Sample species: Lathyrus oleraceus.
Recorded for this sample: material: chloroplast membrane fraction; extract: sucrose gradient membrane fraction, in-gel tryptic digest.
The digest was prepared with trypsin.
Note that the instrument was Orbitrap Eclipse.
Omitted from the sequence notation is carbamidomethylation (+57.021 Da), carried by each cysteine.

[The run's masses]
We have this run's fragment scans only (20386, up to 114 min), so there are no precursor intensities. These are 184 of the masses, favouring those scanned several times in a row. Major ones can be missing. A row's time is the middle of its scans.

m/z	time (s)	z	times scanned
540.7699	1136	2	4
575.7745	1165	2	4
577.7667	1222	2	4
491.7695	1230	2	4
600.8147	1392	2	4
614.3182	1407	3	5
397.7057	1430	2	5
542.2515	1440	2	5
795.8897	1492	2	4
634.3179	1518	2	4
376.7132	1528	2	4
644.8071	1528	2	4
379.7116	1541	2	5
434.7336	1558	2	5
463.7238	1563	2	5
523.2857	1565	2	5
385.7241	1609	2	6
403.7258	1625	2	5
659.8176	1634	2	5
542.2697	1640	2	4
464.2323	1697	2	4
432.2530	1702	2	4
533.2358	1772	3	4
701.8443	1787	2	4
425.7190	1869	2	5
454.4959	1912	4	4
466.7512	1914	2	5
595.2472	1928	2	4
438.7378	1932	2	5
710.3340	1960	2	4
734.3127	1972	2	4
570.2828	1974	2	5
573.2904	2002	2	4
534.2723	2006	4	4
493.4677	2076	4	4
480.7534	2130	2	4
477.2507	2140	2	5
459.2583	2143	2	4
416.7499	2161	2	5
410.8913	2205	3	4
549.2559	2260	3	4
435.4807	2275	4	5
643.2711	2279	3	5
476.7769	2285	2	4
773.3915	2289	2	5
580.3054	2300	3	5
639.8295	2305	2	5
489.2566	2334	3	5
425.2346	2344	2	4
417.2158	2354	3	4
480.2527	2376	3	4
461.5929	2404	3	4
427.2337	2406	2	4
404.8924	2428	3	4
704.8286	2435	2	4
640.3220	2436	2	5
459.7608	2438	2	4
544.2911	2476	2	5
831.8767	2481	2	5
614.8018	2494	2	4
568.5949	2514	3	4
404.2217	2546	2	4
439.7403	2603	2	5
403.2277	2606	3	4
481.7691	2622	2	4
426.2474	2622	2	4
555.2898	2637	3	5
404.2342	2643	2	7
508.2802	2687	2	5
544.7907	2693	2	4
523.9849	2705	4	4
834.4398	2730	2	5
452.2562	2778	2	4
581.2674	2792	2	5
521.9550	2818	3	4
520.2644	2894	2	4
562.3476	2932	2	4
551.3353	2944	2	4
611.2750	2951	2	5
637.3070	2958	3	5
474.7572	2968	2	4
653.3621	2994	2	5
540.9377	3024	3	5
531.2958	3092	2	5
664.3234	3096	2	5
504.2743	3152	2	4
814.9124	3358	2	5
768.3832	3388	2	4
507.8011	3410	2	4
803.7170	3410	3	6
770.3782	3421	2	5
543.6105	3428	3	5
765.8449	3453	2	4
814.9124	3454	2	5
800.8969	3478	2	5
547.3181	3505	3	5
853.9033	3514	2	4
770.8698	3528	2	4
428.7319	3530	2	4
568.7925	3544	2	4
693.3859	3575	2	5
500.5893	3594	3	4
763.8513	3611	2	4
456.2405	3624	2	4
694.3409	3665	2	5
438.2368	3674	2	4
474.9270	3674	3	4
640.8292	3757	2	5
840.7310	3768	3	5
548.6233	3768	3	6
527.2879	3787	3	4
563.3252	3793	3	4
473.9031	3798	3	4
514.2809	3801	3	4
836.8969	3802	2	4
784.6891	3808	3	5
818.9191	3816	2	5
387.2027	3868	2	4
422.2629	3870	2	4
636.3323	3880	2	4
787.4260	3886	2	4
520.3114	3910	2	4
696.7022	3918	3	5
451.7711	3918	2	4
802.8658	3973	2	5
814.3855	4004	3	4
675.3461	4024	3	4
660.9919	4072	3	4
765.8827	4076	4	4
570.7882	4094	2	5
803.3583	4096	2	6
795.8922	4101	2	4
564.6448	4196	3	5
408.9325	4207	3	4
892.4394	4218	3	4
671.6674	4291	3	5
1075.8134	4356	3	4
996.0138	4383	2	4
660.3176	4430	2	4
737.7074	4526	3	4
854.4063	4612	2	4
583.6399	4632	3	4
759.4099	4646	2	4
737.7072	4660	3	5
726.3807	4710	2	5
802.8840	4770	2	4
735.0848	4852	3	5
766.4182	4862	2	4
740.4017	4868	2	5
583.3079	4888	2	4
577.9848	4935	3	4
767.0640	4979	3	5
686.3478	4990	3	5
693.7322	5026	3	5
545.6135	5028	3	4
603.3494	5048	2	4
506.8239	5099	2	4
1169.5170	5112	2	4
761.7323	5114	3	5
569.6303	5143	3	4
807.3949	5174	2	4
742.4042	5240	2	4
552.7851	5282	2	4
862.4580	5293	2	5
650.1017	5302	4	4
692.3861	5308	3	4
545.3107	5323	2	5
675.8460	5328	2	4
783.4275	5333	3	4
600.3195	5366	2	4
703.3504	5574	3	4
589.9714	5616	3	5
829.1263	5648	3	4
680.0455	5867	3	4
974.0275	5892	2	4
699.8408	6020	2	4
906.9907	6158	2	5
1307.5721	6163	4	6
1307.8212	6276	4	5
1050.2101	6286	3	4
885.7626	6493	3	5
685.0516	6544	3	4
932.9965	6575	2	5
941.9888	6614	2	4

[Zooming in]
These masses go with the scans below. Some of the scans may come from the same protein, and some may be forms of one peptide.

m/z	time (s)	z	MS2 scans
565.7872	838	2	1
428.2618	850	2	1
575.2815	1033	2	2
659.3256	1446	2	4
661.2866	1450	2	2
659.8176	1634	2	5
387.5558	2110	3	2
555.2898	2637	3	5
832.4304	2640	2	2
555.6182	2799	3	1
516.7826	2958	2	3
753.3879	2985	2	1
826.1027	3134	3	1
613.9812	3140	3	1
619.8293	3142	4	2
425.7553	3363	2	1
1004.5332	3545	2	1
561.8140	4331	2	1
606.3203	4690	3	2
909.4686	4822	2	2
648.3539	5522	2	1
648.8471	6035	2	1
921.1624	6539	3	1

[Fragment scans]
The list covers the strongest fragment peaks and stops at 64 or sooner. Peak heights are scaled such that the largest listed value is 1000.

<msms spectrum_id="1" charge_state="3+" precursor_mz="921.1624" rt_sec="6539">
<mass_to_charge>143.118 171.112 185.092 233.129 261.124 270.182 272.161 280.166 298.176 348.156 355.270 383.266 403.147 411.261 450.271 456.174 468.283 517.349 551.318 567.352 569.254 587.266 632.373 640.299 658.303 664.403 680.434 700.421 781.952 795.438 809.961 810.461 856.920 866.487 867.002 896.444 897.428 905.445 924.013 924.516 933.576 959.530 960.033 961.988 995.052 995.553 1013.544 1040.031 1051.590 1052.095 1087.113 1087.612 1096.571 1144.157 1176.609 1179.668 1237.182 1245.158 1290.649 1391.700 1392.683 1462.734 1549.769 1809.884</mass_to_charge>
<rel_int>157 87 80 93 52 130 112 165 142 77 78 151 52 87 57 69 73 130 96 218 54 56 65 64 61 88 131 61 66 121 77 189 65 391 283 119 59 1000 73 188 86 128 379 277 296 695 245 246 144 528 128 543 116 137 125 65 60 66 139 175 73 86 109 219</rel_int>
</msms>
Sequences that fit: {"GLTPSLIGVIPYSATNYFAYDTLRK as its M+1 isotope": "99%"}
Matched peaks: 517.349 y4, 632.373 y5, 795.438 y6, 1013.544 y8, 1176.609 y9, 1290.649 y10, 1391.700 y11, 1462.734 y12, 1549.769 y13, 856.920 y14++, 1809.884 y15, 905.445 y15++, 961.988 y16++, 1040.031 y18++, 1096.571 y19++, 1245.158 y22++, 171.112 b2, 272.161 b3, 896.444 y15-H2O++, 551.318 b6-H2O, 664.403 b7-H2O, 933.576 b10-H2O, 143.118 a2, 185.092 internal-PS, 233.129 internal-PY-CO, 261.124 internal-PY, 270.182 internal-IGV, 280.166 internal-PSL-H2O, 298.176 internal-PSL, 348.156 internal-PYS, 383.266 internal-LIGV, 411.261 internal-PSLI, 468.283 internal-PSLIG, 567.352 internal-PSLIGV

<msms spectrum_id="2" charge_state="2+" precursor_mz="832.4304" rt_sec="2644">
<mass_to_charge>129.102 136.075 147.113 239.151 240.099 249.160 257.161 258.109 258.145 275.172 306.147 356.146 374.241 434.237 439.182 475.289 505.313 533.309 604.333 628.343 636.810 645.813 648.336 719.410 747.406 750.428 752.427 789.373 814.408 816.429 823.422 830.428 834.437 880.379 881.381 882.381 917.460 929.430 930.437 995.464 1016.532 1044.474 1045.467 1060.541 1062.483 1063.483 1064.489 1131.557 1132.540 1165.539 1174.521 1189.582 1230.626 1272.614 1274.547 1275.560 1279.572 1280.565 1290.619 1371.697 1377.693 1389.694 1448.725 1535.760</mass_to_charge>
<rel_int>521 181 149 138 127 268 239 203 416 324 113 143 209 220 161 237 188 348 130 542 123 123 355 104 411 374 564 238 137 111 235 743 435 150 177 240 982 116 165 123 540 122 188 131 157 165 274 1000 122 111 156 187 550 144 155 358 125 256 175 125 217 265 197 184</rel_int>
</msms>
Sequences that fit: {"KSAFVDVSPEETVQK": "99%"}
Matched peaks: 147.113 y1, 275.172 y2, 374.241 y3, 475.289 y4, 604.333 y5, 830.428 y7, 917.460 y8, 1016.532 y9, 1131.557 y10, 1230.626 y11, 1377.693 y12, 1448.725 y13, 1535.760 y14, 434.237 b4, 533.309 b5, 648.336 b6, 747.406 b7, 834.437 b8, 1060.541 b10, 1189.582 b11, 1290.619 b12, 645.813 b12++, 1389.694 b13, 129.102 y1-H2O, 257.161 y2-H2O, 258.145 y2-NH3, 816.429 b8-H2O, 1272.614 b12-H2O, 636.810 b12-H2O++, 505.313 a5, 719.410 a7, 823.422 precursor-H2O++, 306.147 internal-SAF, 356.146 internal-PEE

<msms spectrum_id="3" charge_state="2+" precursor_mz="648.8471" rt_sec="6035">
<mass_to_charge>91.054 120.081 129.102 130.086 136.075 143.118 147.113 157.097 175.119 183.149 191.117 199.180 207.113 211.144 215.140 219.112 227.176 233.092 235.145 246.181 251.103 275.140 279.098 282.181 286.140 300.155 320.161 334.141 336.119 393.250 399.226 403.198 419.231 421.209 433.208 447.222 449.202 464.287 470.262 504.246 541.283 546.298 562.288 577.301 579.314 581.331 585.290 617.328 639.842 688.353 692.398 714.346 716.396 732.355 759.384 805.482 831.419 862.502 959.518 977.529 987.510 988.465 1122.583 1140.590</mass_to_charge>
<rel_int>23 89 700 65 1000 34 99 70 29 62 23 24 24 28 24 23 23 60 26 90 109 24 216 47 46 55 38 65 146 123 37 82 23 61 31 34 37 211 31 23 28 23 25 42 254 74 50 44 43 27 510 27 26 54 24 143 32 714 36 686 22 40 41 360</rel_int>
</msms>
Sequences that fit: {"GVYN(+0.98)GLLDAFVK": "99%"}
Matched peaks: 147.113 y1, 246.181 y2, 393.250 y3, 464.287 y4, 579.314 y5, 692.398 y6, 805.482 y7, 862.502 y8, 977.529 y9, 1140.590 y10, 157.097 b2, 320.161 b3, 130.086 y1-NH3, 562.288 y5-NH3, 959.518 y9-H2O, 1122.583 y10-H2O, 129.102 a2, 639.842 precursor-H2O++, 191.117 internal-AF-CO, 199.180 internal-LL-CO, 219.112 internal-AF, 227.176 internal-LL, 251.103 internal-YN(+0.98)-CO, 279.098 internal-YN(+0.98), 286.140 internal-N(+0.98)GL, 300.155 internal-LDA, 334.141 internal-DAF, 336.119 internal-YN(+0.98)G, 399.226 internal-N(+0.98)GLL, 433.208 internal-DAFV, 447.222 internal-LDAF, 449.202 internal-YN(+0.98)GL, 120.081 Imm-F, 136.075 Imm-Y

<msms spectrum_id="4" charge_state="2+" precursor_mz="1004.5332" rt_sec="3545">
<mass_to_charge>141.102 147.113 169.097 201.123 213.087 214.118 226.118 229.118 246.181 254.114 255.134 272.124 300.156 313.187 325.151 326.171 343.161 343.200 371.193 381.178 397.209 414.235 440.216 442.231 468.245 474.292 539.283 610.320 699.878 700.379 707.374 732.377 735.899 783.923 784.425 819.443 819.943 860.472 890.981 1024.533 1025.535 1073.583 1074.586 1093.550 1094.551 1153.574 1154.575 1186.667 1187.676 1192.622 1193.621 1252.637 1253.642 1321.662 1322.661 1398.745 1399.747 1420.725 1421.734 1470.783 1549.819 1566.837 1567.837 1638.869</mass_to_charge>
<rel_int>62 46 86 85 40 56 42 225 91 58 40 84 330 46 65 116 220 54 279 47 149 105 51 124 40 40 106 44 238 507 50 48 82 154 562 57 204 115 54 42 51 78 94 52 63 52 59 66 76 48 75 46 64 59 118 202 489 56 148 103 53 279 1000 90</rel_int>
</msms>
Sequences that fit: {"VEAAAPAPDINVKEEVEVK": "99%"}
Matched peaks: 147.113 y1, 246.181 y2, 474.292 y4, 732.377 y6, 860.472 y7, 1073.583 y9, 1186.667 y10, 1398.745 y12, 699.878 y12++, 1566.837 y14, 783.923 y14++, 819.443 y15++, 229.118 b2, 300.156 b3, 371.193 b4, 442.231 b5, 539.283 b6, 610.320 b7, 707.374 b8, 1549.819 y14-NH3, 201.123 a2, 343.200 a4, 414.235 a5, 214.118 internal-AAA, 254.114 internal-EAA-H2O, 272.124 internal-EAA, 326.171 internal-PDI, 343.161 internal-DIN, 381.178 internal-PAPD, 397.209 internal-APDI, 440.216 internal-PDIN, 1074.586 y9 isotope, 1187.676 y10 isotope

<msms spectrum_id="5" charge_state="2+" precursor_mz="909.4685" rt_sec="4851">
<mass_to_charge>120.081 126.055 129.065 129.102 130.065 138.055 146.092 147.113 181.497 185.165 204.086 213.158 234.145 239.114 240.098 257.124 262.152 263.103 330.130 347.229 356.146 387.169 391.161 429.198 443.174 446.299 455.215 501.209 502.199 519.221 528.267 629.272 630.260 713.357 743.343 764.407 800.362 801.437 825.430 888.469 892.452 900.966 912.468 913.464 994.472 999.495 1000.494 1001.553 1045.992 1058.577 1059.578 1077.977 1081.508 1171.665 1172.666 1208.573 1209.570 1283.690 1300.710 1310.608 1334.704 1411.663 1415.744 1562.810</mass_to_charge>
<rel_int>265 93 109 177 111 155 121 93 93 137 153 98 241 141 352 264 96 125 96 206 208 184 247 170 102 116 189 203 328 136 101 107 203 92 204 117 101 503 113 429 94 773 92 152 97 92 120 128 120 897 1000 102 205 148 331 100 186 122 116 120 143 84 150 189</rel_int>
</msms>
Sequences that fit: {"QQFDQIGLSPQ(+0.98)EVISK": "95%"}
Matched peaks: 147.113 y1, 234.145 y2, 347.229 y3, 446.299 y4, 801.437 y7, 888.469 y8, 1001.553 y9, 1058.577 y10, 1171.665 y11, 257.124 b2, 519.221 b4, 129.102 y1-H2O, 239.114 b2-H2O, 240.098 b2-NH3, 387.169 b3-NH3, 501.209 b4-H2O, 502.199 b4-NH3, 629.272 b5-H2O, 630.260 b5-NH3, 743.343 b6-NH3, 800.362 b7-NH3, 912.468 b8-H2O, 999.495 b9-H2O, 900.966 precursor-NH3++, 185.165 internal-VI-CO, 213.158 internal-VI, 263.103 internal-FD, 356.146 internal-PQ(+0.98)E, 391.161 internal-QFD, 455.215 internal-PQ(+0.98)EV, 120.081 Imm-F, 1059.578 y10 isotope

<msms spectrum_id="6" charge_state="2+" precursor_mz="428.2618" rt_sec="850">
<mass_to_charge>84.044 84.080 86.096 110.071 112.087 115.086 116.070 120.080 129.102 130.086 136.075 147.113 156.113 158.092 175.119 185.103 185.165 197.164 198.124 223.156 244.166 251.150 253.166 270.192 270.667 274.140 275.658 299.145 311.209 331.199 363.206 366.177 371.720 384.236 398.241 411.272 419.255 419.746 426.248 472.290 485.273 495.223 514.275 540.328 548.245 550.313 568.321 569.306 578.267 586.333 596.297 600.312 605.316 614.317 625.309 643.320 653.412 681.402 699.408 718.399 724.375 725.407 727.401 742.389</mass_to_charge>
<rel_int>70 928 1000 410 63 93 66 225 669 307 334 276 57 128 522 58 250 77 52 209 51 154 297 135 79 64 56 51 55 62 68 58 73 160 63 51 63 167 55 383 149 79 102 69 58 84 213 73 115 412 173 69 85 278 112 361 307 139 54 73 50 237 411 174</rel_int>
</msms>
Sequences that fit: {"IRNPSIR": "98%"}
Matched peaks: 175.119 y1, 472.290 y4, 586.333 y5, 371.720 y6++, 270.192 b2, 384.236 b3, 568.321 b5, 681.402 b6, 158.092 y1-NH3, 569.306 y5-NH3, 725.407 y6-NH3, 363.206 y6-NH3++, 253.166 b2-NH3, 550.313 b5-H2O, 275.658 b5-H2O++, 540.328 a5, 653.412 a6, 419.255 precursor-H2O++, 419.746 precursor-NH3++, 86.096 Imm-L/I, 112.087 Imm-R-NH3
Probably co-isolated: HIDETLK, 2+, precursor 428.23. Ions: 147.113 y1, 251.150 b2, 366.177 b3, 495.223 b4, 605.316 y5, 718.399 y6

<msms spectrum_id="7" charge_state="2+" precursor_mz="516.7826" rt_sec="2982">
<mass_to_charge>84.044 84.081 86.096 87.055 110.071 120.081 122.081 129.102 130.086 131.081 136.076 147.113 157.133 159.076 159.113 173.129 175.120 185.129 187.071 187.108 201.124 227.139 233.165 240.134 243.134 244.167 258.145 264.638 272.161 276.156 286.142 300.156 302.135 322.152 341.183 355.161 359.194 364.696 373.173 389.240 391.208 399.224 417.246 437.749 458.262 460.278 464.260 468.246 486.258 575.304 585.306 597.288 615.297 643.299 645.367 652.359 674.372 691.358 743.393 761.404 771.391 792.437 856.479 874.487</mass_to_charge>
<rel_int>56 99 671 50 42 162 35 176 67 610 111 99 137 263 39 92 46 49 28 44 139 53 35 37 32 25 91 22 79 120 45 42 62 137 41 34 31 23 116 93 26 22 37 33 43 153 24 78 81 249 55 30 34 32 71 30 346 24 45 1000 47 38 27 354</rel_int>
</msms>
Sequences that fit: {"SALSVDALEK": "99%"}
Matched peaks: 147.113 y1, 276.156 y2, 389.240 y3, 460.278 y4, 575.304 y5, 674.372 y6, 761.404 y7, 874.487 y8, 437.749 y8++, 159.076 b2, 272.161 b3, 359.194 b4, 458.262 b5, 129.102 y1-H2O, 130.086 y1-NH3, 258.145 y2-H2O, 743.393 y7-H2O, 856.479 y8-H2O, 464.260 y9-H2O++, 341.183 b4-H2O, 131.081 a2, 244.167 a3, 157.133 internal-AL-CO, 159.113 internal-SV-CO, 173.129 internal-LS-CO, 185.129 internal-AL, 187.071 internal-DA, 187.108 internal-SV, 201.124 internal-LS, 243.134 internal-LE, 286.142 internal-VDA, 300.156 internal-DAL, 302.135 internal-SVD, 373.173 internal-SVDA, 399.224 internal-VDAL, 84.044 Imm-E-H2O, 84.081 Imm-K-NH3, 86.096 Imm-L/I

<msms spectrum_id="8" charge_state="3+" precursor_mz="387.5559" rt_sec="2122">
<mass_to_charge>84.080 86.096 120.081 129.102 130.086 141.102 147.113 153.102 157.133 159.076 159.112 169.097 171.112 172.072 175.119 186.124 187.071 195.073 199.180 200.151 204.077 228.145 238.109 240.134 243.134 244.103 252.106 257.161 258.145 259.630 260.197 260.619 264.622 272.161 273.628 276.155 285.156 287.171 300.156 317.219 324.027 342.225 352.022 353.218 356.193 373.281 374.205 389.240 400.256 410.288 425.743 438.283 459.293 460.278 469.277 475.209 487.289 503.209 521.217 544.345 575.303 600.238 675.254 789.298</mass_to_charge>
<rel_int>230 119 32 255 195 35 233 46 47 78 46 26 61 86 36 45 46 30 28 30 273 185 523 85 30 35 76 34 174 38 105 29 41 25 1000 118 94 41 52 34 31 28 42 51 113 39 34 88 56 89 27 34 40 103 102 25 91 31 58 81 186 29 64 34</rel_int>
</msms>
Relative to scan 7, the neutral mass is about 128.10 Da heavier. Shared peaks include that scan's y1, y2, y3, y4 and y5. Shifted by that mass: scan 7's b2 to 287.171 (b3 here), b3 to 400.256 (b4 here), b4 to 487.289 (b5 here).
Sequences that fit: {"KSALSVDALEK": "99%"}
Matched peaks: 147.113 y1, 276.155 y2, 389.240 y3, 460.278 y4, 575.303 y5, 287.171 b3, 400.256 b4, 487.289 b5, 129.102 y1-H2O, 130.086 y1-NH3, 258.145 y2-H2O, 469.277 b5-H2O, 459.293 a5, 272.161 internal-SAL, 300.156 internal-DAL, 84.080 Imm-K-NH3, 86.096 Imm-L/I

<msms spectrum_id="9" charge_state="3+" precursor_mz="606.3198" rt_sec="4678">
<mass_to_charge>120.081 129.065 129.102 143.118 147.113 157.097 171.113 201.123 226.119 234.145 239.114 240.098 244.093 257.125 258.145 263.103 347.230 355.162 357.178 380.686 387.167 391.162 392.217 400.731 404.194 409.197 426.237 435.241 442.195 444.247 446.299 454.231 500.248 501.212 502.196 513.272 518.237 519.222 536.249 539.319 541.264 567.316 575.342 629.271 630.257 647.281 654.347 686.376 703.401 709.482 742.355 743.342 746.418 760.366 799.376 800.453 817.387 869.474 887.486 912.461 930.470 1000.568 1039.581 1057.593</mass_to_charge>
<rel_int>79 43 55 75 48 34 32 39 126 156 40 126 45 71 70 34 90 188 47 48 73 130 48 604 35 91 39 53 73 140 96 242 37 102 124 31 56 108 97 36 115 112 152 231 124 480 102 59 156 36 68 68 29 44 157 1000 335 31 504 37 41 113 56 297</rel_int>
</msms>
Against scan 5, the neutral mass is about 0.98 Da lighter. Shared peaks include that scan's b2, b4, y1, y2, y3 and y4. Shifted by that mass: scan 5's y7 to 800.453, y8 to 887.486, y9 to 1000.568, y10 to 1057.593.
Sequences that fit: {"QQFDQIGLSPQEVISK": "99%"}
Matched peaks: 147.113 y1, 234.145 y2, 347.230 y3, 446.299 y4, 575.342 y5, 703.401 y6, 800.453 y7, 400.731 y7++, 887.486 y8, 444.247 y8++, 1000.568 y9, 1057.593 y10, 257.125 b2, 404.194 b3, 519.222 b4, 647.281 b5, 760.366 b6, 817.387 b7, 930.470 b8, 129.102 y1-H2O, 686.376 y6-NH3, 392.217 y7-NH3++, 869.474 y8-H2O, 435.241 y8-H2O++, 1039.581 y10-H2O, 239.114 b2-H2O, 240.098 b2-NH3, 387.167 b3-NH3, 501.212 b4-H2O, 502.196 b4-NH3, 629.271 b5-H2O, 630.257 b5-NH3, 742.355 b6-H2O, 743.342 b6-NH3, 799.376 b7-H2O, 912.461 b8-H2O, 143.118 internal-IG-CO, 171.113 internal-IG, 201.123 internal-LS, 226.119 internal-PQ, 244.093 internal-DQ, 258.145 internal-GLS, 263.103 internal-FD, 355.162 internal-PQE, 357.178 internal-DQI, 391.162 internal-QFD, 426.237 internal-LSPQ, 442.195 internal-SPQE, 454.231 internal-PQEV, 567.316 internal-PQEVI, 654.347 internal-PQEVIS, 120.081 Imm-F

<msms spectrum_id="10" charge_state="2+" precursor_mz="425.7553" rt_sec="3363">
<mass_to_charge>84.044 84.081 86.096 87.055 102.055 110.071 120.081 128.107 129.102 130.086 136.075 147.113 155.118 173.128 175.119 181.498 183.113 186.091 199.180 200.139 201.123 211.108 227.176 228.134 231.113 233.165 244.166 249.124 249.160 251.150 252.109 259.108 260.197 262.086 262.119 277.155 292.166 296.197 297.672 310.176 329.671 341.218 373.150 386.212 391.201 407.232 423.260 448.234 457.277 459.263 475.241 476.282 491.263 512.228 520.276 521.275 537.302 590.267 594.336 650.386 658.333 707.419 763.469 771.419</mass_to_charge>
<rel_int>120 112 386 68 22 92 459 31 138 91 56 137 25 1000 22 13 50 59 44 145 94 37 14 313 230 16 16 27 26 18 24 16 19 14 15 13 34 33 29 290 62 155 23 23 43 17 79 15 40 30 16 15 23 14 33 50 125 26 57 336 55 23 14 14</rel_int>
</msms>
Sequences that fit: {"SLLNIYK": "99%"}
Matched peaks: 147.113 y1, 310.176 y2, 423.260 y3, 537.302 y4, 650.386 y5, 763.469 y6, 201.123 b2, 129.102 y1-H2O, 130.086 y1-NH3, 292.166 y2-H2O, 520.276 y4-NH3, 183.113 b2-H2O, 296.197 b3-H2O, 173.128 a2, 199.180 internal-LL-CO, 200.139 internal-LN-CO, 227.176 internal-LL, 228.134 internal-LN, 249.160 internal-IY-CO, 277.155 internal-IY, 341.218 internal-LLN, 84.081 Imm-K-NH3, 86.096 Imm-L/I, 87.055 Imm-N, 136.075 Imm-Y

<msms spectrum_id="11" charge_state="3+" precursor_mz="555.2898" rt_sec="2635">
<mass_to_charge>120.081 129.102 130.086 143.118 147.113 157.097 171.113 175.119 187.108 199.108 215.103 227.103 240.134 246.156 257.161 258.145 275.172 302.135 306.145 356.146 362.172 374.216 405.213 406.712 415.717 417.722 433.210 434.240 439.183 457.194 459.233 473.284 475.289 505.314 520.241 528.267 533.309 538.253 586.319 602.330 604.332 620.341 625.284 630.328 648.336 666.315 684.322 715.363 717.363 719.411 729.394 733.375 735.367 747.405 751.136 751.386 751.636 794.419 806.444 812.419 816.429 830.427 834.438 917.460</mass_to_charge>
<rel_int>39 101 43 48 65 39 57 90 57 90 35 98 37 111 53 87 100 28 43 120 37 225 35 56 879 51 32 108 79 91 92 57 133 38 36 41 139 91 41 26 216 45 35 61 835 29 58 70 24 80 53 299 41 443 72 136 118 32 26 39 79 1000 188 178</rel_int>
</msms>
Same neutral mass as scan 2, at another charge and at about the same time. Recurring here: that scan's b7, b8, y1, y2, y4, y5, y7 and y8.
Sequences that fit: {"KSAFVDVSPEETVQK": "99%"}
Matched peaks: 147.113 y1, 275.172 y2, 475.289 y4, 604.332 y5, 733.375 y6, 830.427 y7, 415.717 y7++, 917.460 y8, 459.233 y8++, 434.240 b4, 533.309 b5, 648.336 b6, 747.405 b7, 834.438 b8, 417.722 b8++, 129.102 y1-H2O, 130.086 y1-NH3, 257.161 y2-H2O, 258.145 y2-NH3, 586.319 y5-H2O, 715.363 y6-H2O, 812.419 y7-H2O, 406.712 y7-H2O++, 199.108 b2-NH3, 630.328 b6-H2O, 729.394 b7-H2O, 816.429 b8-H2O, 505.314 a5, 620.341 a6, 719.411 a7, 806.444 a8, 187.108 internal-VS, 215.103 internal-VD, 227.103 internal-PE, 302.135 internal-DVS, 306.145 internal-SAF, 356.146 internal-PEE, 362.172 internal-FVD, 405.213 internal-SAFV, 433.210 internal-AFVD, 457.194 internal-PEET, 684.322 internal-PEETVQ, 120.081 Imm-F

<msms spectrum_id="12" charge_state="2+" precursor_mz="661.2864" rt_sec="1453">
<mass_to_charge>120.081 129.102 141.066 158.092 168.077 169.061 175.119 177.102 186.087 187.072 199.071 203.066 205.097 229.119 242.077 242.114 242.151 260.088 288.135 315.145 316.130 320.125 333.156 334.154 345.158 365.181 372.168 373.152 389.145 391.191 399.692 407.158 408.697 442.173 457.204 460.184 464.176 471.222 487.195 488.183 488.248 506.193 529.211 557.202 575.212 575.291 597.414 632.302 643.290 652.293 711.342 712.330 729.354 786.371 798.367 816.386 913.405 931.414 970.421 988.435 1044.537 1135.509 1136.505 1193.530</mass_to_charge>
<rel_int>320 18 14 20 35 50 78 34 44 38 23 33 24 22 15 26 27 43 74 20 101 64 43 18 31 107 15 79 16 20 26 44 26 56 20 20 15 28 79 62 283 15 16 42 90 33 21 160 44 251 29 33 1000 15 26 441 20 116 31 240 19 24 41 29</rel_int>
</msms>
Sequences that fit: {"QGFGDSPGSPSER as its M+1 isotope": "75%", "Q(+0.98)GFGDSPGSPSER": "15%"}
Matched peaks for the leading candidate: 175.119 y1, 391.191 y3, 488.248 y4, 632.302 y6, 729.354 y7, 365.181 y7++, 816.386 y8, 408.697 y8++, 931.414 y9, 988.435 y10, 1135.509 y11, 186.087 b2, 333.156 b3, 471.222 y4-NH3, 711.342 y7-H2O, 712.330 y7-NH3, 399.692 y8-H2O++, 913.405 y9-H2O, 457.204 y9-H2O++, 970.421 y10-H2O, 168.077 b2-H2O, 169.061 b2-NH3, 315.145 b3-H2O, 316.130 b3-NH3, 372.168 b4-H2O, 373.152 b4-NH3, 487.195 b5-H2O, 488.183 b5-NH3, 575.212 b6-NH3, 158.092 a2, 177.102 internal-GF-CO, 203.066 internal-DS, 205.097 internal-GF, 242.077 internal-GDS-H2O, 242.114 internal-SPG, 260.088 internal-GDS, 320.125 internal-FGD, 407.158 internal-FGDS, 120.081 Imm-F, 1136.505 y11 isotope

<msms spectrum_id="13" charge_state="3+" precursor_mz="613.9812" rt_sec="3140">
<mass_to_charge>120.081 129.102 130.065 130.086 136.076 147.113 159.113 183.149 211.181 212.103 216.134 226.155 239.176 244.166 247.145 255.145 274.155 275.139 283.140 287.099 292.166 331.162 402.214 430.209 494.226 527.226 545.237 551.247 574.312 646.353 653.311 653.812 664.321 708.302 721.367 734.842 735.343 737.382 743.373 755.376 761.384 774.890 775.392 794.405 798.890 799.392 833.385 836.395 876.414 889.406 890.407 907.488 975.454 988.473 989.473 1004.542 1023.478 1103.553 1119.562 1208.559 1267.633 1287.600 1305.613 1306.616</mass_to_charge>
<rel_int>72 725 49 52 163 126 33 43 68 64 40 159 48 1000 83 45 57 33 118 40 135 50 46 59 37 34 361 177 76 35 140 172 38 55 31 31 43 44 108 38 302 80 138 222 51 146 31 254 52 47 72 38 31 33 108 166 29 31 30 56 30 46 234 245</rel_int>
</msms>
Sequences that fit: {"KYPGGAFDPLGYSKDPK": "99%"}
Matched peaks: 147.113 y1, 244.166 y2, 737.382 y6, 794.405 y7, 907.488 y8, 1004.542 y9, 1119.562 y10, 774.890 y15++, 292.166 b2, 721.367 b7, 836.395 b8, 1103.553 b11, 798.890 b15++, 129.102 y1-H2O, 130.086 y1-NH3, 226.155 y2-H2O, 274.155 b2-H2O, 275.139 b2-NH3, 212.103 internal-PGG, 283.140 internal-PGGA, 331.162 internal-SKD, 430.209 internal-PGGAF, 494.226 internal-YSKD, 545.237 internal-PGGAFD, 646.353 internal-PLGYSK, 120.081 Imm-F, 136.076 Imm-Y, 775.392 y15++ isotope

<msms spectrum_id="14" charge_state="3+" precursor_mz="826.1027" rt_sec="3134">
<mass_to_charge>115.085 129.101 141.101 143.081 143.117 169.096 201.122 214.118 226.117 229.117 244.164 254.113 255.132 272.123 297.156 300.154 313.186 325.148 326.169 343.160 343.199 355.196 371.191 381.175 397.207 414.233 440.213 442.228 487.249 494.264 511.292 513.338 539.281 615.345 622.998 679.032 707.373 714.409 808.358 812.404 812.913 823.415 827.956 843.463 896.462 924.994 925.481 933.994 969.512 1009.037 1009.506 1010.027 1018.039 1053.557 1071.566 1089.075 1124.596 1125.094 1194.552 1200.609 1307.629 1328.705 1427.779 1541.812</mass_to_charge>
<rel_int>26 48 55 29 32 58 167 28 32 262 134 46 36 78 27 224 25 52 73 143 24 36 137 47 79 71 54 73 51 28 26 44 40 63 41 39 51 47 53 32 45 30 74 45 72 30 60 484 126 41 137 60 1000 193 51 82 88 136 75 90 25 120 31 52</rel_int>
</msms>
Against scan 4, this peptide measures about 468.23 Da heavier. Shared peaks include that scan's b2, b3, b4, b5, b6 and b8. Shifted by that mass: that scan's y1 to 615.345 (y5 here), y2 to 714.409 (y6 here), y6 to 1200.609 (y10 here), y7 to 1328.705 (y11 here), y9 to 1541.812 (y13 here).
Sequences that fit: {"VEAAAPAPDINVKEEVEVKNEPK": "99%"}
Matched peaks: 244.164 y2, 487.249 y4, 615.345 y5, 714.409 y6, 843.463 y7, 1071.566 y9, 1200.609 y10, 1328.705 y11, 1427.779 y12, 1541.812 y13, 827.956 y14++, 933.994 y16++, 969.512 y17++, 1018.039 y18++, 1053.557 y19++, 1089.075 y20++, 1124.596 y21++, 229.117 b2, 300.154 b3, 371.191 b4, 442.228 b5, 539.281 b6, 707.373 b8, 129.101 y1-H2O, 355.196 y3-H2O, 924.994 y16-H2O++, 1009.037 y18-H2O++, 201.122 a2, 343.199 a4, 414.233 a5, 115.085 internal-AA-CO, 141.101 internal-AP-CO, 143.081 internal-AA, 169.096 internal-AP, 214.118 internal-NV, 254.113 internal-EAA-H2O, 272.123 internal-EAA, 326.169 internal-PDI, 343.160 internal-DIN, 381.175 internal-PAPD, 397.207 internal-APDI, 440.213 internal-PDIN, 494.264 internal-PAPDI, 1125.094 y21++ isotope

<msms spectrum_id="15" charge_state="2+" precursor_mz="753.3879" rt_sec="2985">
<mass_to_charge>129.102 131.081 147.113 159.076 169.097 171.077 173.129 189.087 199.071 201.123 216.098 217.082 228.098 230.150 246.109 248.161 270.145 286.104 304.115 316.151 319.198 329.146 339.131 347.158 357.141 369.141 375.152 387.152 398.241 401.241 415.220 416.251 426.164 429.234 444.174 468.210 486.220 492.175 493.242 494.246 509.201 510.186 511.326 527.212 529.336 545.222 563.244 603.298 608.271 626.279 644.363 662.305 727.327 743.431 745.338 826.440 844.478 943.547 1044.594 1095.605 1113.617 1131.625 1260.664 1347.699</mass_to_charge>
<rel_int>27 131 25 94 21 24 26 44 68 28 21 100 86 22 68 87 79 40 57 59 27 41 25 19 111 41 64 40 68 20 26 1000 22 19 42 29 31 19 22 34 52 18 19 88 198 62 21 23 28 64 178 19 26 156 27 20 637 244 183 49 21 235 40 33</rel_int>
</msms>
Sequences that fit: {"SASQ(+0.98)STVTVDIPATK": "99%"}
Matched peaks: 147.113 y1, 248.161 y2, 319.198 y3, 416.251 y4, 529.336 y5, 644.363 y6, 743.431 y7, 844.478 y8, 943.547 y9, 1044.594 y10, 1131.625 y11, 1260.664 y12, 1347.699 y13, 159.076 b2, 246.109 b3, 375.152 b4, 662.305 b7, 129.102 y1-H2O, 230.150 y2-H2O, 398.241 y4-H2O, 511.326 y5-H2O, 1113.617 y11-H2O, 228.098 b3-H2O, 357.141 b4-H2O, 444.174 b5-H2O, 545.222 b6-H2O, 745.338 b8-H2O, 131.081 a2, 347.158 a4, 169.097 internal-PA, 171.077 internal-ST-H2O, 173.129 internal-TV-CO, 189.087 internal-ST, 199.071 internal-SQ(+0.98)-H2O, 201.123 internal-TV, 217.082 internal-SQ(+0.98), 270.145 internal-PAT, 286.104 internal-SQ(+0.98)S-H2O, 304.115 internal-SQ(+0.98)S, 316.151 internal-TVD, 401.241 internal-TVTV, 415.220 internal-VTVD, 429.234 internal-TVDI

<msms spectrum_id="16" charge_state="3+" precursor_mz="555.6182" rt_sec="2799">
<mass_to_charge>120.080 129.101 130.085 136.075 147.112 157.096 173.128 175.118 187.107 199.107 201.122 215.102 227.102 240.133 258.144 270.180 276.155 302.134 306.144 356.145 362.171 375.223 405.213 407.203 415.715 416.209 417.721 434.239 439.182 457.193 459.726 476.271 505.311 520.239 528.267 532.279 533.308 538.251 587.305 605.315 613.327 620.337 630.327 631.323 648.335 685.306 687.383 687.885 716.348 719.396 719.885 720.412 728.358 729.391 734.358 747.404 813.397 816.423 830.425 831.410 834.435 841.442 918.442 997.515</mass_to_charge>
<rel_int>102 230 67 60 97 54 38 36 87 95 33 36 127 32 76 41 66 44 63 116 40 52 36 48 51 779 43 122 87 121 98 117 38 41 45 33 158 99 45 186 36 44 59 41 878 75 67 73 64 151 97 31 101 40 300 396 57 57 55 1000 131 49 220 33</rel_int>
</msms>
Against scan 11, the neutral mass is about 0.99 Da heavier. Shared peaks include scan 11's b4, b5, b6, b7, b8, b8++ and y1. Shifted by that mass: scan 11's y2 to 276.155, y4 to 476.271, y5 to 605.315, y6 to 734.358, y7 to 831.410.
Sequences that fit: {"KSAFVDVSPEETVQ(+0.98)K": "99%"}
Matched peaks: 147.112 y1, 276.155 y2, 375.223 y3, 476.271 y4, 605.315 y5, 734.358 y6, 831.410 y7, 416.209 y7++, 918.442 y8, 459.726 y8++, 434.239 b4, 533.308 b5, 648.335 b6, 747.404 b7, 834.435 b8, 417.721 b8++, 129.101 y1-H2O, 130.085 y1-NH3, 258.144 y2-H2O, 587.305 y5-H2O, 716.348 y6-H2O, 813.397 y7-H2O, 407.203 y7-H2O++, 199.107 b2-NH3, 630.327 b6-H2O, 729.391 b7-H2O, 816.423 b8-H2O, 505.311 a5, 620.337 a6, 173.128 internal-TV-CO, 187.107 internal-VS, 201.122 internal-TV, 215.102 internal-VD, 227.102 internal-PE, 302.134 internal-DVS, 306.144 internal-SAF, 356.145 internal-PEE, 362.171 internal-FVD, 405.213 internal-SAFV, 457.193 internal-PEET, 685.306 internal-PEETVQ(+0.98), 120.080 Imm-F

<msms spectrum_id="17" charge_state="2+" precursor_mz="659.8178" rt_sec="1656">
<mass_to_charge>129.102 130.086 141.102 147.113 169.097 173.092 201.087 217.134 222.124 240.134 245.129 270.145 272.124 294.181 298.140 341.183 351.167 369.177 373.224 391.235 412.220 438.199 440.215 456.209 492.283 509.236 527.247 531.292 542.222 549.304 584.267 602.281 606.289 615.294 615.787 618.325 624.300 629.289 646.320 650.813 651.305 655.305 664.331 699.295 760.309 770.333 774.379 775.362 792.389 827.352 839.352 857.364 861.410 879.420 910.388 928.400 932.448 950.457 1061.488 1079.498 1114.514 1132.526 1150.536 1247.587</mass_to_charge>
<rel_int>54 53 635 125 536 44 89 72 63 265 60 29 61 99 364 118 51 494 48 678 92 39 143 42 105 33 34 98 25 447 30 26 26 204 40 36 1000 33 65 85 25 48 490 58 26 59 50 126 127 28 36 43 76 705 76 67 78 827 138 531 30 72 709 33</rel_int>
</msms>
Sequences that fit: {"APAEASQN(+0.98)GTPFK": "99%"}
Matched peaks: 147.113 y1, 294.181 y2, 391.235 y3, 492.283 y4, 549.304 y5, 664.331 y6, 792.389 y7, 879.420 y8, 950.457 y9, 1079.498 y10, 1150.536 y11, 1247.587 y12, 624.300 y12++, 169.097 b2, 240.134 b3, 369.177 b4, 440.215 b5, 527.247 b6, 655.305 b7, 770.333 b8, 827.352 b9, 928.400 b10, 129.102 y1-H2O, 130.086 y1-NH3, 373.224 y3-H2O, 531.292 y5-H2O, 646.320 y6-H2O, 774.379 y7-H2O, 775.362 y7-NH3, 861.410 y8-H2O, 932.448 y9-H2O, 1061.488 y10-H2O, 1132.526 y11-H2O, 615.294 y12-H2O++, 615.787 y12-NH3++, 222.124 b3-H2O, 351.167 b4-H2O, 509.236 b6-H2O, 910.388 b10-H2O, 141.102 a2, 341.183 a4, 412.220 a5, 650.813 precursor-H2O++, 651.305 precursor-NH3++, 173.092 internal-AE-CO, 201.087 internal-AE, 217.134 internal-PF-CO, 245.129 internal-PF, 272.124 internal-AEA, 298.140 internal-PAE, 456.209 internal-PAEAS, 584.267 internal-PAEASQ

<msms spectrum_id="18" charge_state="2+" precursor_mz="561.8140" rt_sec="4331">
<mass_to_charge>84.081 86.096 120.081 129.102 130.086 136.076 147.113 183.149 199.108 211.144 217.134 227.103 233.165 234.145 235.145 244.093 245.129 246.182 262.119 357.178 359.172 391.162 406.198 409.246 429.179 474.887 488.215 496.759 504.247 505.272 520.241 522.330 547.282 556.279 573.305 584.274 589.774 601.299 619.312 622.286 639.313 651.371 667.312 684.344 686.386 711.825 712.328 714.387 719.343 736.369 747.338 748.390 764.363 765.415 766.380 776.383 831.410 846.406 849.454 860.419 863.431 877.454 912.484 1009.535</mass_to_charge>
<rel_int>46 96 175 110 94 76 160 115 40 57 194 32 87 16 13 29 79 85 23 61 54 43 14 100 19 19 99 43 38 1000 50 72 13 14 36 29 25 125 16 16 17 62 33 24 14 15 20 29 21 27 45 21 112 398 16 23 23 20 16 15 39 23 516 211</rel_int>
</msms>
Sequences that fit: {"LPFNELYVK": "99%"}
Matched peaks: 147.113 y1, 246.182 y2, 409.246 y3, 522.330 y4, 651.371 y5, 765.415 y6, 912.484 y7, 1009.535 y8, 505.272 y8++, 211.144 b2, 601.299 b5, 714.387 b6, 877.454 b7, 129.102 y1-H2O, 130.086 y1-NH3, 748.390 y6-NH3, 496.759 y8-NH3++, 584.274 b5-NH3, 860.419 b7-NH3, 183.149 a2, 573.305 a5, 686.386 a6, 849.454 a7, 217.134 internal-PF-CO, 244.093 internal-NE, 245.129 internal-PF, 262.119 internal-FN, 357.178 internal-NEL, 359.172 internal-PFN, 391.162 internal-FNE, 406.198 internal-ELY, 488.215 internal-PFNE, 504.247 internal-FNEL, 520.241 internal-NELY, 764.363 internal-PFNELY, 84.081 Imm-K-NH3, 86.096 Imm-L/I, 120.081 Imm-F, 136.076 Imm-Y

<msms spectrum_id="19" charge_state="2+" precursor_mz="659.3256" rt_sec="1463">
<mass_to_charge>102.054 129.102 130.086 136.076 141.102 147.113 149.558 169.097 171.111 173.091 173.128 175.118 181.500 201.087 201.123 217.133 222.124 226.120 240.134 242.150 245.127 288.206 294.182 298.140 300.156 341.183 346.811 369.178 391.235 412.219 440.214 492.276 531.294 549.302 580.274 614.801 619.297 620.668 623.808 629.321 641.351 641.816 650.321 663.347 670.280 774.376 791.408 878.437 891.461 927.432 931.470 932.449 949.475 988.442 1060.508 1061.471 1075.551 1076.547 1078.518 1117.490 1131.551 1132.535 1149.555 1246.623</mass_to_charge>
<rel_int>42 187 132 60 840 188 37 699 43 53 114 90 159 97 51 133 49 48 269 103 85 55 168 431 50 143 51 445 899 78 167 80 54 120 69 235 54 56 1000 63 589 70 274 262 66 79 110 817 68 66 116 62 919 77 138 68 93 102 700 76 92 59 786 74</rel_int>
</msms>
Relative to scan 17, this peptide measures about 0.98 Da lighter. Shared peaks include that scan's b3, b4, b5, y1, y2, y3, y4 and y5. Shifted by that mass: that scan's y6 to 663.347, y7 to 791.408, y8 to 878.437, y9 to 949.475, y10 to 1078.518.
Sequences that fit: {"APAEASQNGTPFK": "99%"}
Matched peaks: 147.113 y1, 294.182 y2, 391.235 y3, 492.276 y4, 549.302 y5, 663.347 y6, 791.408 y7, 878.437 y8, 949.475 y9, 1078.518 y10, 1149.555 y11, 623.808 y12++, 169.097 b2, 240.134 b3, 369.178 b4, 440.214 b5, 129.102 y1-H2O, 130.086 y1-NH3, 531.294 y5-H2O, 774.376 y7-NH3, 931.470 y9-H2O, 932.449 y9-NH3, 1060.508 y10-H2O, 1131.551 y11-H2O, 1132.535 y11-NH3, 614.801 y12-H2O++, 222.124 b3-H2O, 141.102 a2, 341.183 a4, 412.219 a5, 650.321 precursor-H2O++, 173.091 internal-AE-CO, 201.087 internal-AE, 217.133 internal-PF-CO, 245.127 internal-PF, 298.140 internal-PAE, 102.054 Imm-E

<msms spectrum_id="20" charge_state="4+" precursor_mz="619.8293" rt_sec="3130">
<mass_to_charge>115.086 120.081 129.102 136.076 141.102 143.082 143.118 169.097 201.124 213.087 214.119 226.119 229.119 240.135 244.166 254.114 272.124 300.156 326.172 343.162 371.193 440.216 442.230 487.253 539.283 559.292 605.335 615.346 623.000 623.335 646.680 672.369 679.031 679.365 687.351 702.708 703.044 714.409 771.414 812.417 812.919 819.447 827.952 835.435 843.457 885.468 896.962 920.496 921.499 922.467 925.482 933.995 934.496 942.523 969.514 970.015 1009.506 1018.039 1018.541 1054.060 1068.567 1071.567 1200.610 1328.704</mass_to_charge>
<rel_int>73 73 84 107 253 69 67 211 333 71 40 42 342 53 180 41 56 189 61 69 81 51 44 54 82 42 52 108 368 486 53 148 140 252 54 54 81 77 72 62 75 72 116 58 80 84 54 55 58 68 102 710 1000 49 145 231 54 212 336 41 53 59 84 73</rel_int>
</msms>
The same neutral mass as scan 14, at another charge and at about the same time. Recurring here: scan 14's y7, y9, y10, y11, y14++, y16++, y17++ and y18++.
Sequences that fit: {"VEAAAPAPDINVKEEVEVKNEPK": "99%"}
Matched peaks: 244.166 y2, 487.253 y4, 615.346 y5, 714.409 y6, 843.457 y7, 942.523 y8, 1071.567 y9, 1200.610 y10, 1328.704 y11, 771.414 y13++, 827.952 y14++, 885.468 y15++, 933.995 y16++, 623.000 y16+++, 969.514 y17++, 646.680 y17+++, 1018.039 y18++, 679.031 y18+++, 702.708 y19+++, 229.119 b2, 300.156 b3, 371.193 b4, 442.230 b5, 539.283 b6, 129.102 y1-H2O, 819.447 y14-NH3++, 922.467 b18-H2O++, 201.124 a2, 115.086 internal-AA-CO, 141.102 internal-AP-CO, 143.082 internal-AA, 169.097 internal-AP, 213.087 internal-PD, 214.119 internal-NV, 240.135 internal-AAP, 254.114 internal-EAA-H2O, 272.124 internal-EAA, 326.172 internal-PDI, 343.162 internal-DIN, 440.216 internal-PDIN, 623.335 y16+++ isotope, 679.365 y18+++ isotope, 703.044 y19+++ isotope, 934.496 y16++ isotope, 970.015 y17++ isotope, 1018.541 y18++ isotope
Probably co-isolated: LM(+15.99)QAVQYSSYGGGPSGLK, 3+, precursor 620.31. Ions: 559.292 b5, 672.369 y8, 687.351 b6, 835.435 y9

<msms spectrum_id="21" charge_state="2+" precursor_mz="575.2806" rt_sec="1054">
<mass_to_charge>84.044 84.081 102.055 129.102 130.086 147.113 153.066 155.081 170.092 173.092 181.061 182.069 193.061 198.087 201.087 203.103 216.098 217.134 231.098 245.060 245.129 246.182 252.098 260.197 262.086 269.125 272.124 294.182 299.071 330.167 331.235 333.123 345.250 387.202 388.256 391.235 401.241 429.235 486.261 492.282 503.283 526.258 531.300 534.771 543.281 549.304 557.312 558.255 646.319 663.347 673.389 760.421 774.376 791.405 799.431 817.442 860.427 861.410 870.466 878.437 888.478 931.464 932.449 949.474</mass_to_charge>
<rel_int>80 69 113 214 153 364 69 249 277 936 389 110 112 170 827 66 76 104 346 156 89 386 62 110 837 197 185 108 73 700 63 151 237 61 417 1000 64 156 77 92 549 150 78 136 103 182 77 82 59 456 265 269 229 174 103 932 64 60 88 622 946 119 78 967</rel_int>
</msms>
Compared with scan 19, the neutral mass is about 168.09 Da lighter. The peaks in common include scan 19's y2, y3, y4, y5, y6, y7, y8 and y9. Shifted by that mass: that scan's b4 to 201.087 (b2 here), b5 to 272.124 (b3 here).
Sequences that fit: {"AEASQNGTPFK": "99%"}
Matched peaks: 147.113 y1, 294.182 y2, 391.235 y3, 492.282 y4, 549.304 y5, 663.347 y6, 791.405 y7, 878.437 y8, 949.474 y9, 201.087 b2, 272.124 b3, 129.102 y1-H2O, 130.086 y1-NH3, 646.319 y6-NH3, 774.376 y7-NH3, 387.202 y7-H2O++, 860.427 y8-H2O, 861.410 y8-NH3, 931.464 y9-H2O, 932.449 y9-NH3, 173.092 a2, 198.087 internal-SQ-H2O, 216.098 internal-SQ, 217.134 internal-PF-CO, 245.129 internal-PF, 84.044 Imm-E-H2O, 84.081 Imm-K-NH3, 102.055 Imm-E

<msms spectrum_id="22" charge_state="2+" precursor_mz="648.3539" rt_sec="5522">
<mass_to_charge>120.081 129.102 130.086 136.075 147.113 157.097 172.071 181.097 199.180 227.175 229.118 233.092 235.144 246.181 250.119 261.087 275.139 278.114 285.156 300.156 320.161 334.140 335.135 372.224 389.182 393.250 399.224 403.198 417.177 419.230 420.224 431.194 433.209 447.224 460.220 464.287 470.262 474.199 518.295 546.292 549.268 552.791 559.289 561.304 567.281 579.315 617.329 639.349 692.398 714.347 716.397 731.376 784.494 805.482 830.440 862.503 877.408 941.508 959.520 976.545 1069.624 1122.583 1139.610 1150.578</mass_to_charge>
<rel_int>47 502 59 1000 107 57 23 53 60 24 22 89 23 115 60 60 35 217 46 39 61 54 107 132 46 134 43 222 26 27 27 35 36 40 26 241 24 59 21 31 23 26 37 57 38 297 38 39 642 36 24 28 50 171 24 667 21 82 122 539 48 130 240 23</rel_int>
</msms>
Compared with scan 3, this peptide measures about 0.99 Da lighter. Shared peaks include that scan's y1, y2, y3, y4, y5, y6, y7 and y8. Moved by the same mass: that scan's y9 to 976.545, y10 to 1139.610.
Sequences that fit: {"GVYNGLLDAFVK": "99%"}
Matched peaks: 147.113 y1, 246.181 y2, 393.250 y3, 464.287 y4, 579.315 y5, 692.398 y6, 805.482 y7, 862.503 y8, 976.545 y9, 1139.610 y10, 157.097 b2, 320.161 b3, 130.086 y1-NH3, 561.304 y5-H2O, 959.520 y9-NH3, 1122.583 y10-NH3, 417.177 b4-NH3, 474.199 b5-NH3, 129.102 a2, 639.349 precursor-H2O++, 172.071 internal-NG, 229.118 internal-LD, 250.119 internal-YN-CO, 278.114 internal-YN, 285.156 internal-NGL, 300.156 internal-LDA, 334.140 internal-DAF, 335.135 internal-YNG, 433.209 internal-DAFV, 447.224 internal-LDAF, 120.081 Imm-F, 136.075 Imm-Y
Probably co-isolated: ILDGISLLVPAGK, 2+, precursor 648.40. Ions: 227.175 b2, 372.224 y4, 399.224 b4, 784.494 y8, 1069.624 y11

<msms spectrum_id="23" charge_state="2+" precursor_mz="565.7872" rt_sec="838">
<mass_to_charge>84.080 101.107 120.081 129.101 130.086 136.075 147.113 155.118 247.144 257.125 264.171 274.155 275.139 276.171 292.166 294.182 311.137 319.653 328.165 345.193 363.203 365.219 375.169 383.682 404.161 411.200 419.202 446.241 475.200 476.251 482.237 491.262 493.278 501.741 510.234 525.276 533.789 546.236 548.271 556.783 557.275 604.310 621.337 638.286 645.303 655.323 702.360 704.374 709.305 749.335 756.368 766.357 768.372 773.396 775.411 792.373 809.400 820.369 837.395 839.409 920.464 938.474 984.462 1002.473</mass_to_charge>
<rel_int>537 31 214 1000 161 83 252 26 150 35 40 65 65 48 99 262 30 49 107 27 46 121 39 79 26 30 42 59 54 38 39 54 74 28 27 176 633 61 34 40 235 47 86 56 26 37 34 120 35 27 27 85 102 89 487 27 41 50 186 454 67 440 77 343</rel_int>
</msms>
Sequences that fit: {"KYAM(+15.99)QQAFK": "99%"}
Matched peaks: 147.113 y1, 294.182 y2, 365.219 y3, 493.278 y4, 247.144 y4++, 621.337 y5, 768.372 y6, 839.409 y7, 1002.473 y8, 501.741 y8++, 292.166 b2, 363.203 b3, 510.234 b4, 319.653 b5++, 766.357 b6, 383.682 b6++, 837.395 b7, 419.202 b7++, 984.462 b8, 129.101 y1-H2O, 130.086 y1-NH3, 276.171 y2-H2O, 476.251 y4-NH3, 604.310 y5-NH3, 704.374 y6-CH4SO, 775.411 y7-CH4SO, 938.474 y8-CH4SO, 274.155 b2-H2O, 275.139 b2-NH3, 345.193 b3-H2O, 446.241 b4-CH4SO, 311.137 b5-NH3++, 702.360 b6-CH4SO, 749.335 b6-NH3, 375.169 b6-NH3++, 773.396 b7-CH4SO, 820.369 b7-NH3, 920.464 b8-CH4SO, 101.107 a1, 264.171 a2, 809.400 a7, 533.789 precursor-CH4SO++, 556.783 precursor-H2O++, 557.275 precursor-NH3++, 257.125 internal-QQ, 404.161 internal-M(+15.99)QQ, 475.200 internal-AM(+15.99)QQ, 84.080 Imm-K-NH3, 120.081 Imm-F, 136.075 Imm-Y

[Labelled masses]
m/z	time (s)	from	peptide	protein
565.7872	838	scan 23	KYAM(+15.99)QQAFK	TIC40
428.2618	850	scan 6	IRNPSIR	Adenine nucleotide transporter bt1 (A0A9D4WKY1)
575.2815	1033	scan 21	AEASQNGTPFK	TIC40
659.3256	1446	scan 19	APAEASQNGTPFK	TIC40
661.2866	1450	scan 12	QGFGDSPGSPSER as its M+1 isotope (uncertain)	a variant or close relative of TIC40
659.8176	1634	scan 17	APAEASQN(+0.98)GTPFK	TIC40
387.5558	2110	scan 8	KSALSVDALEK	TIC40
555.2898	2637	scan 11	KSAFVDVSPEETVQK	TIC40
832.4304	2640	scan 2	KSAFVDVSPEETVQK	TIC40
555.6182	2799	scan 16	KSAFVDVSPEETVQ(+0.98)K	TIC40
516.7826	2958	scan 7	SALSVDALEK	TIC40
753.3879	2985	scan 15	SASQ(+0.98)STVTVDIPATK	TIC40
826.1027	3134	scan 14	VEAAAPAPDINVKEEVEVKNEPK	TIC40
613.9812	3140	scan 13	KYPGGAFDPLGYSKDPK	Chlorophyll a-b binding protein, chloroplastic (A0A9D5GWC2)
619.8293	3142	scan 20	VEAAAPAPDINVKEEVEVKNEPK	TIC40
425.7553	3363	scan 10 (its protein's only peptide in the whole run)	SLLNIYK	Phospholipase A1 (A0A9D4VPA0) (rests on one peptide)
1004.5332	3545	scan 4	VEAAAPAPDINVKEEVEVK	TIC40
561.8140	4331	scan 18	LPFNELYVK	Adenine nucleotide transporter bt1 (A0A9D4WKY1)
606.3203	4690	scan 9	QQFDQIGLSPQEVISK	TIC40
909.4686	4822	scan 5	QQFDQIGLSPQ(+0.98)EVISK	TIC40
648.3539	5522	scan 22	GVYNGLLDAFVK	Adenine nucleotide transporter bt1 (A0A9D4WKY1)
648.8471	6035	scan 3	GVYN(+0.98)GLLDAFVK	Adenine nucleotide transporter bt1 (A0A9D4WKY1)
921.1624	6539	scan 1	GLTPSLIGVIPYSATNYFAYDTLRK as its M+1 isotope	Adenine nucleotide transporter bt1 (A0A9D4WKY1)

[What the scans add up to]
- Scans 1, 3, 6, 18 and 22: 4 peptides of Adenine nucleotide transporter bt1 (KIW84_051024, A0A9D4WKY1). These scans cover residues 60-68, 109-115, 240-251 and 264-288 of its 395 residues.
- Scans 2, 4, 5, 7, 8, 9, 11, 12, 14, 15, 16, 17, 19, 20, 21 and 23: 11 peptides of Protein TIC 40, chloroplastic (TIC40, Q8GT66) or of its close relatives.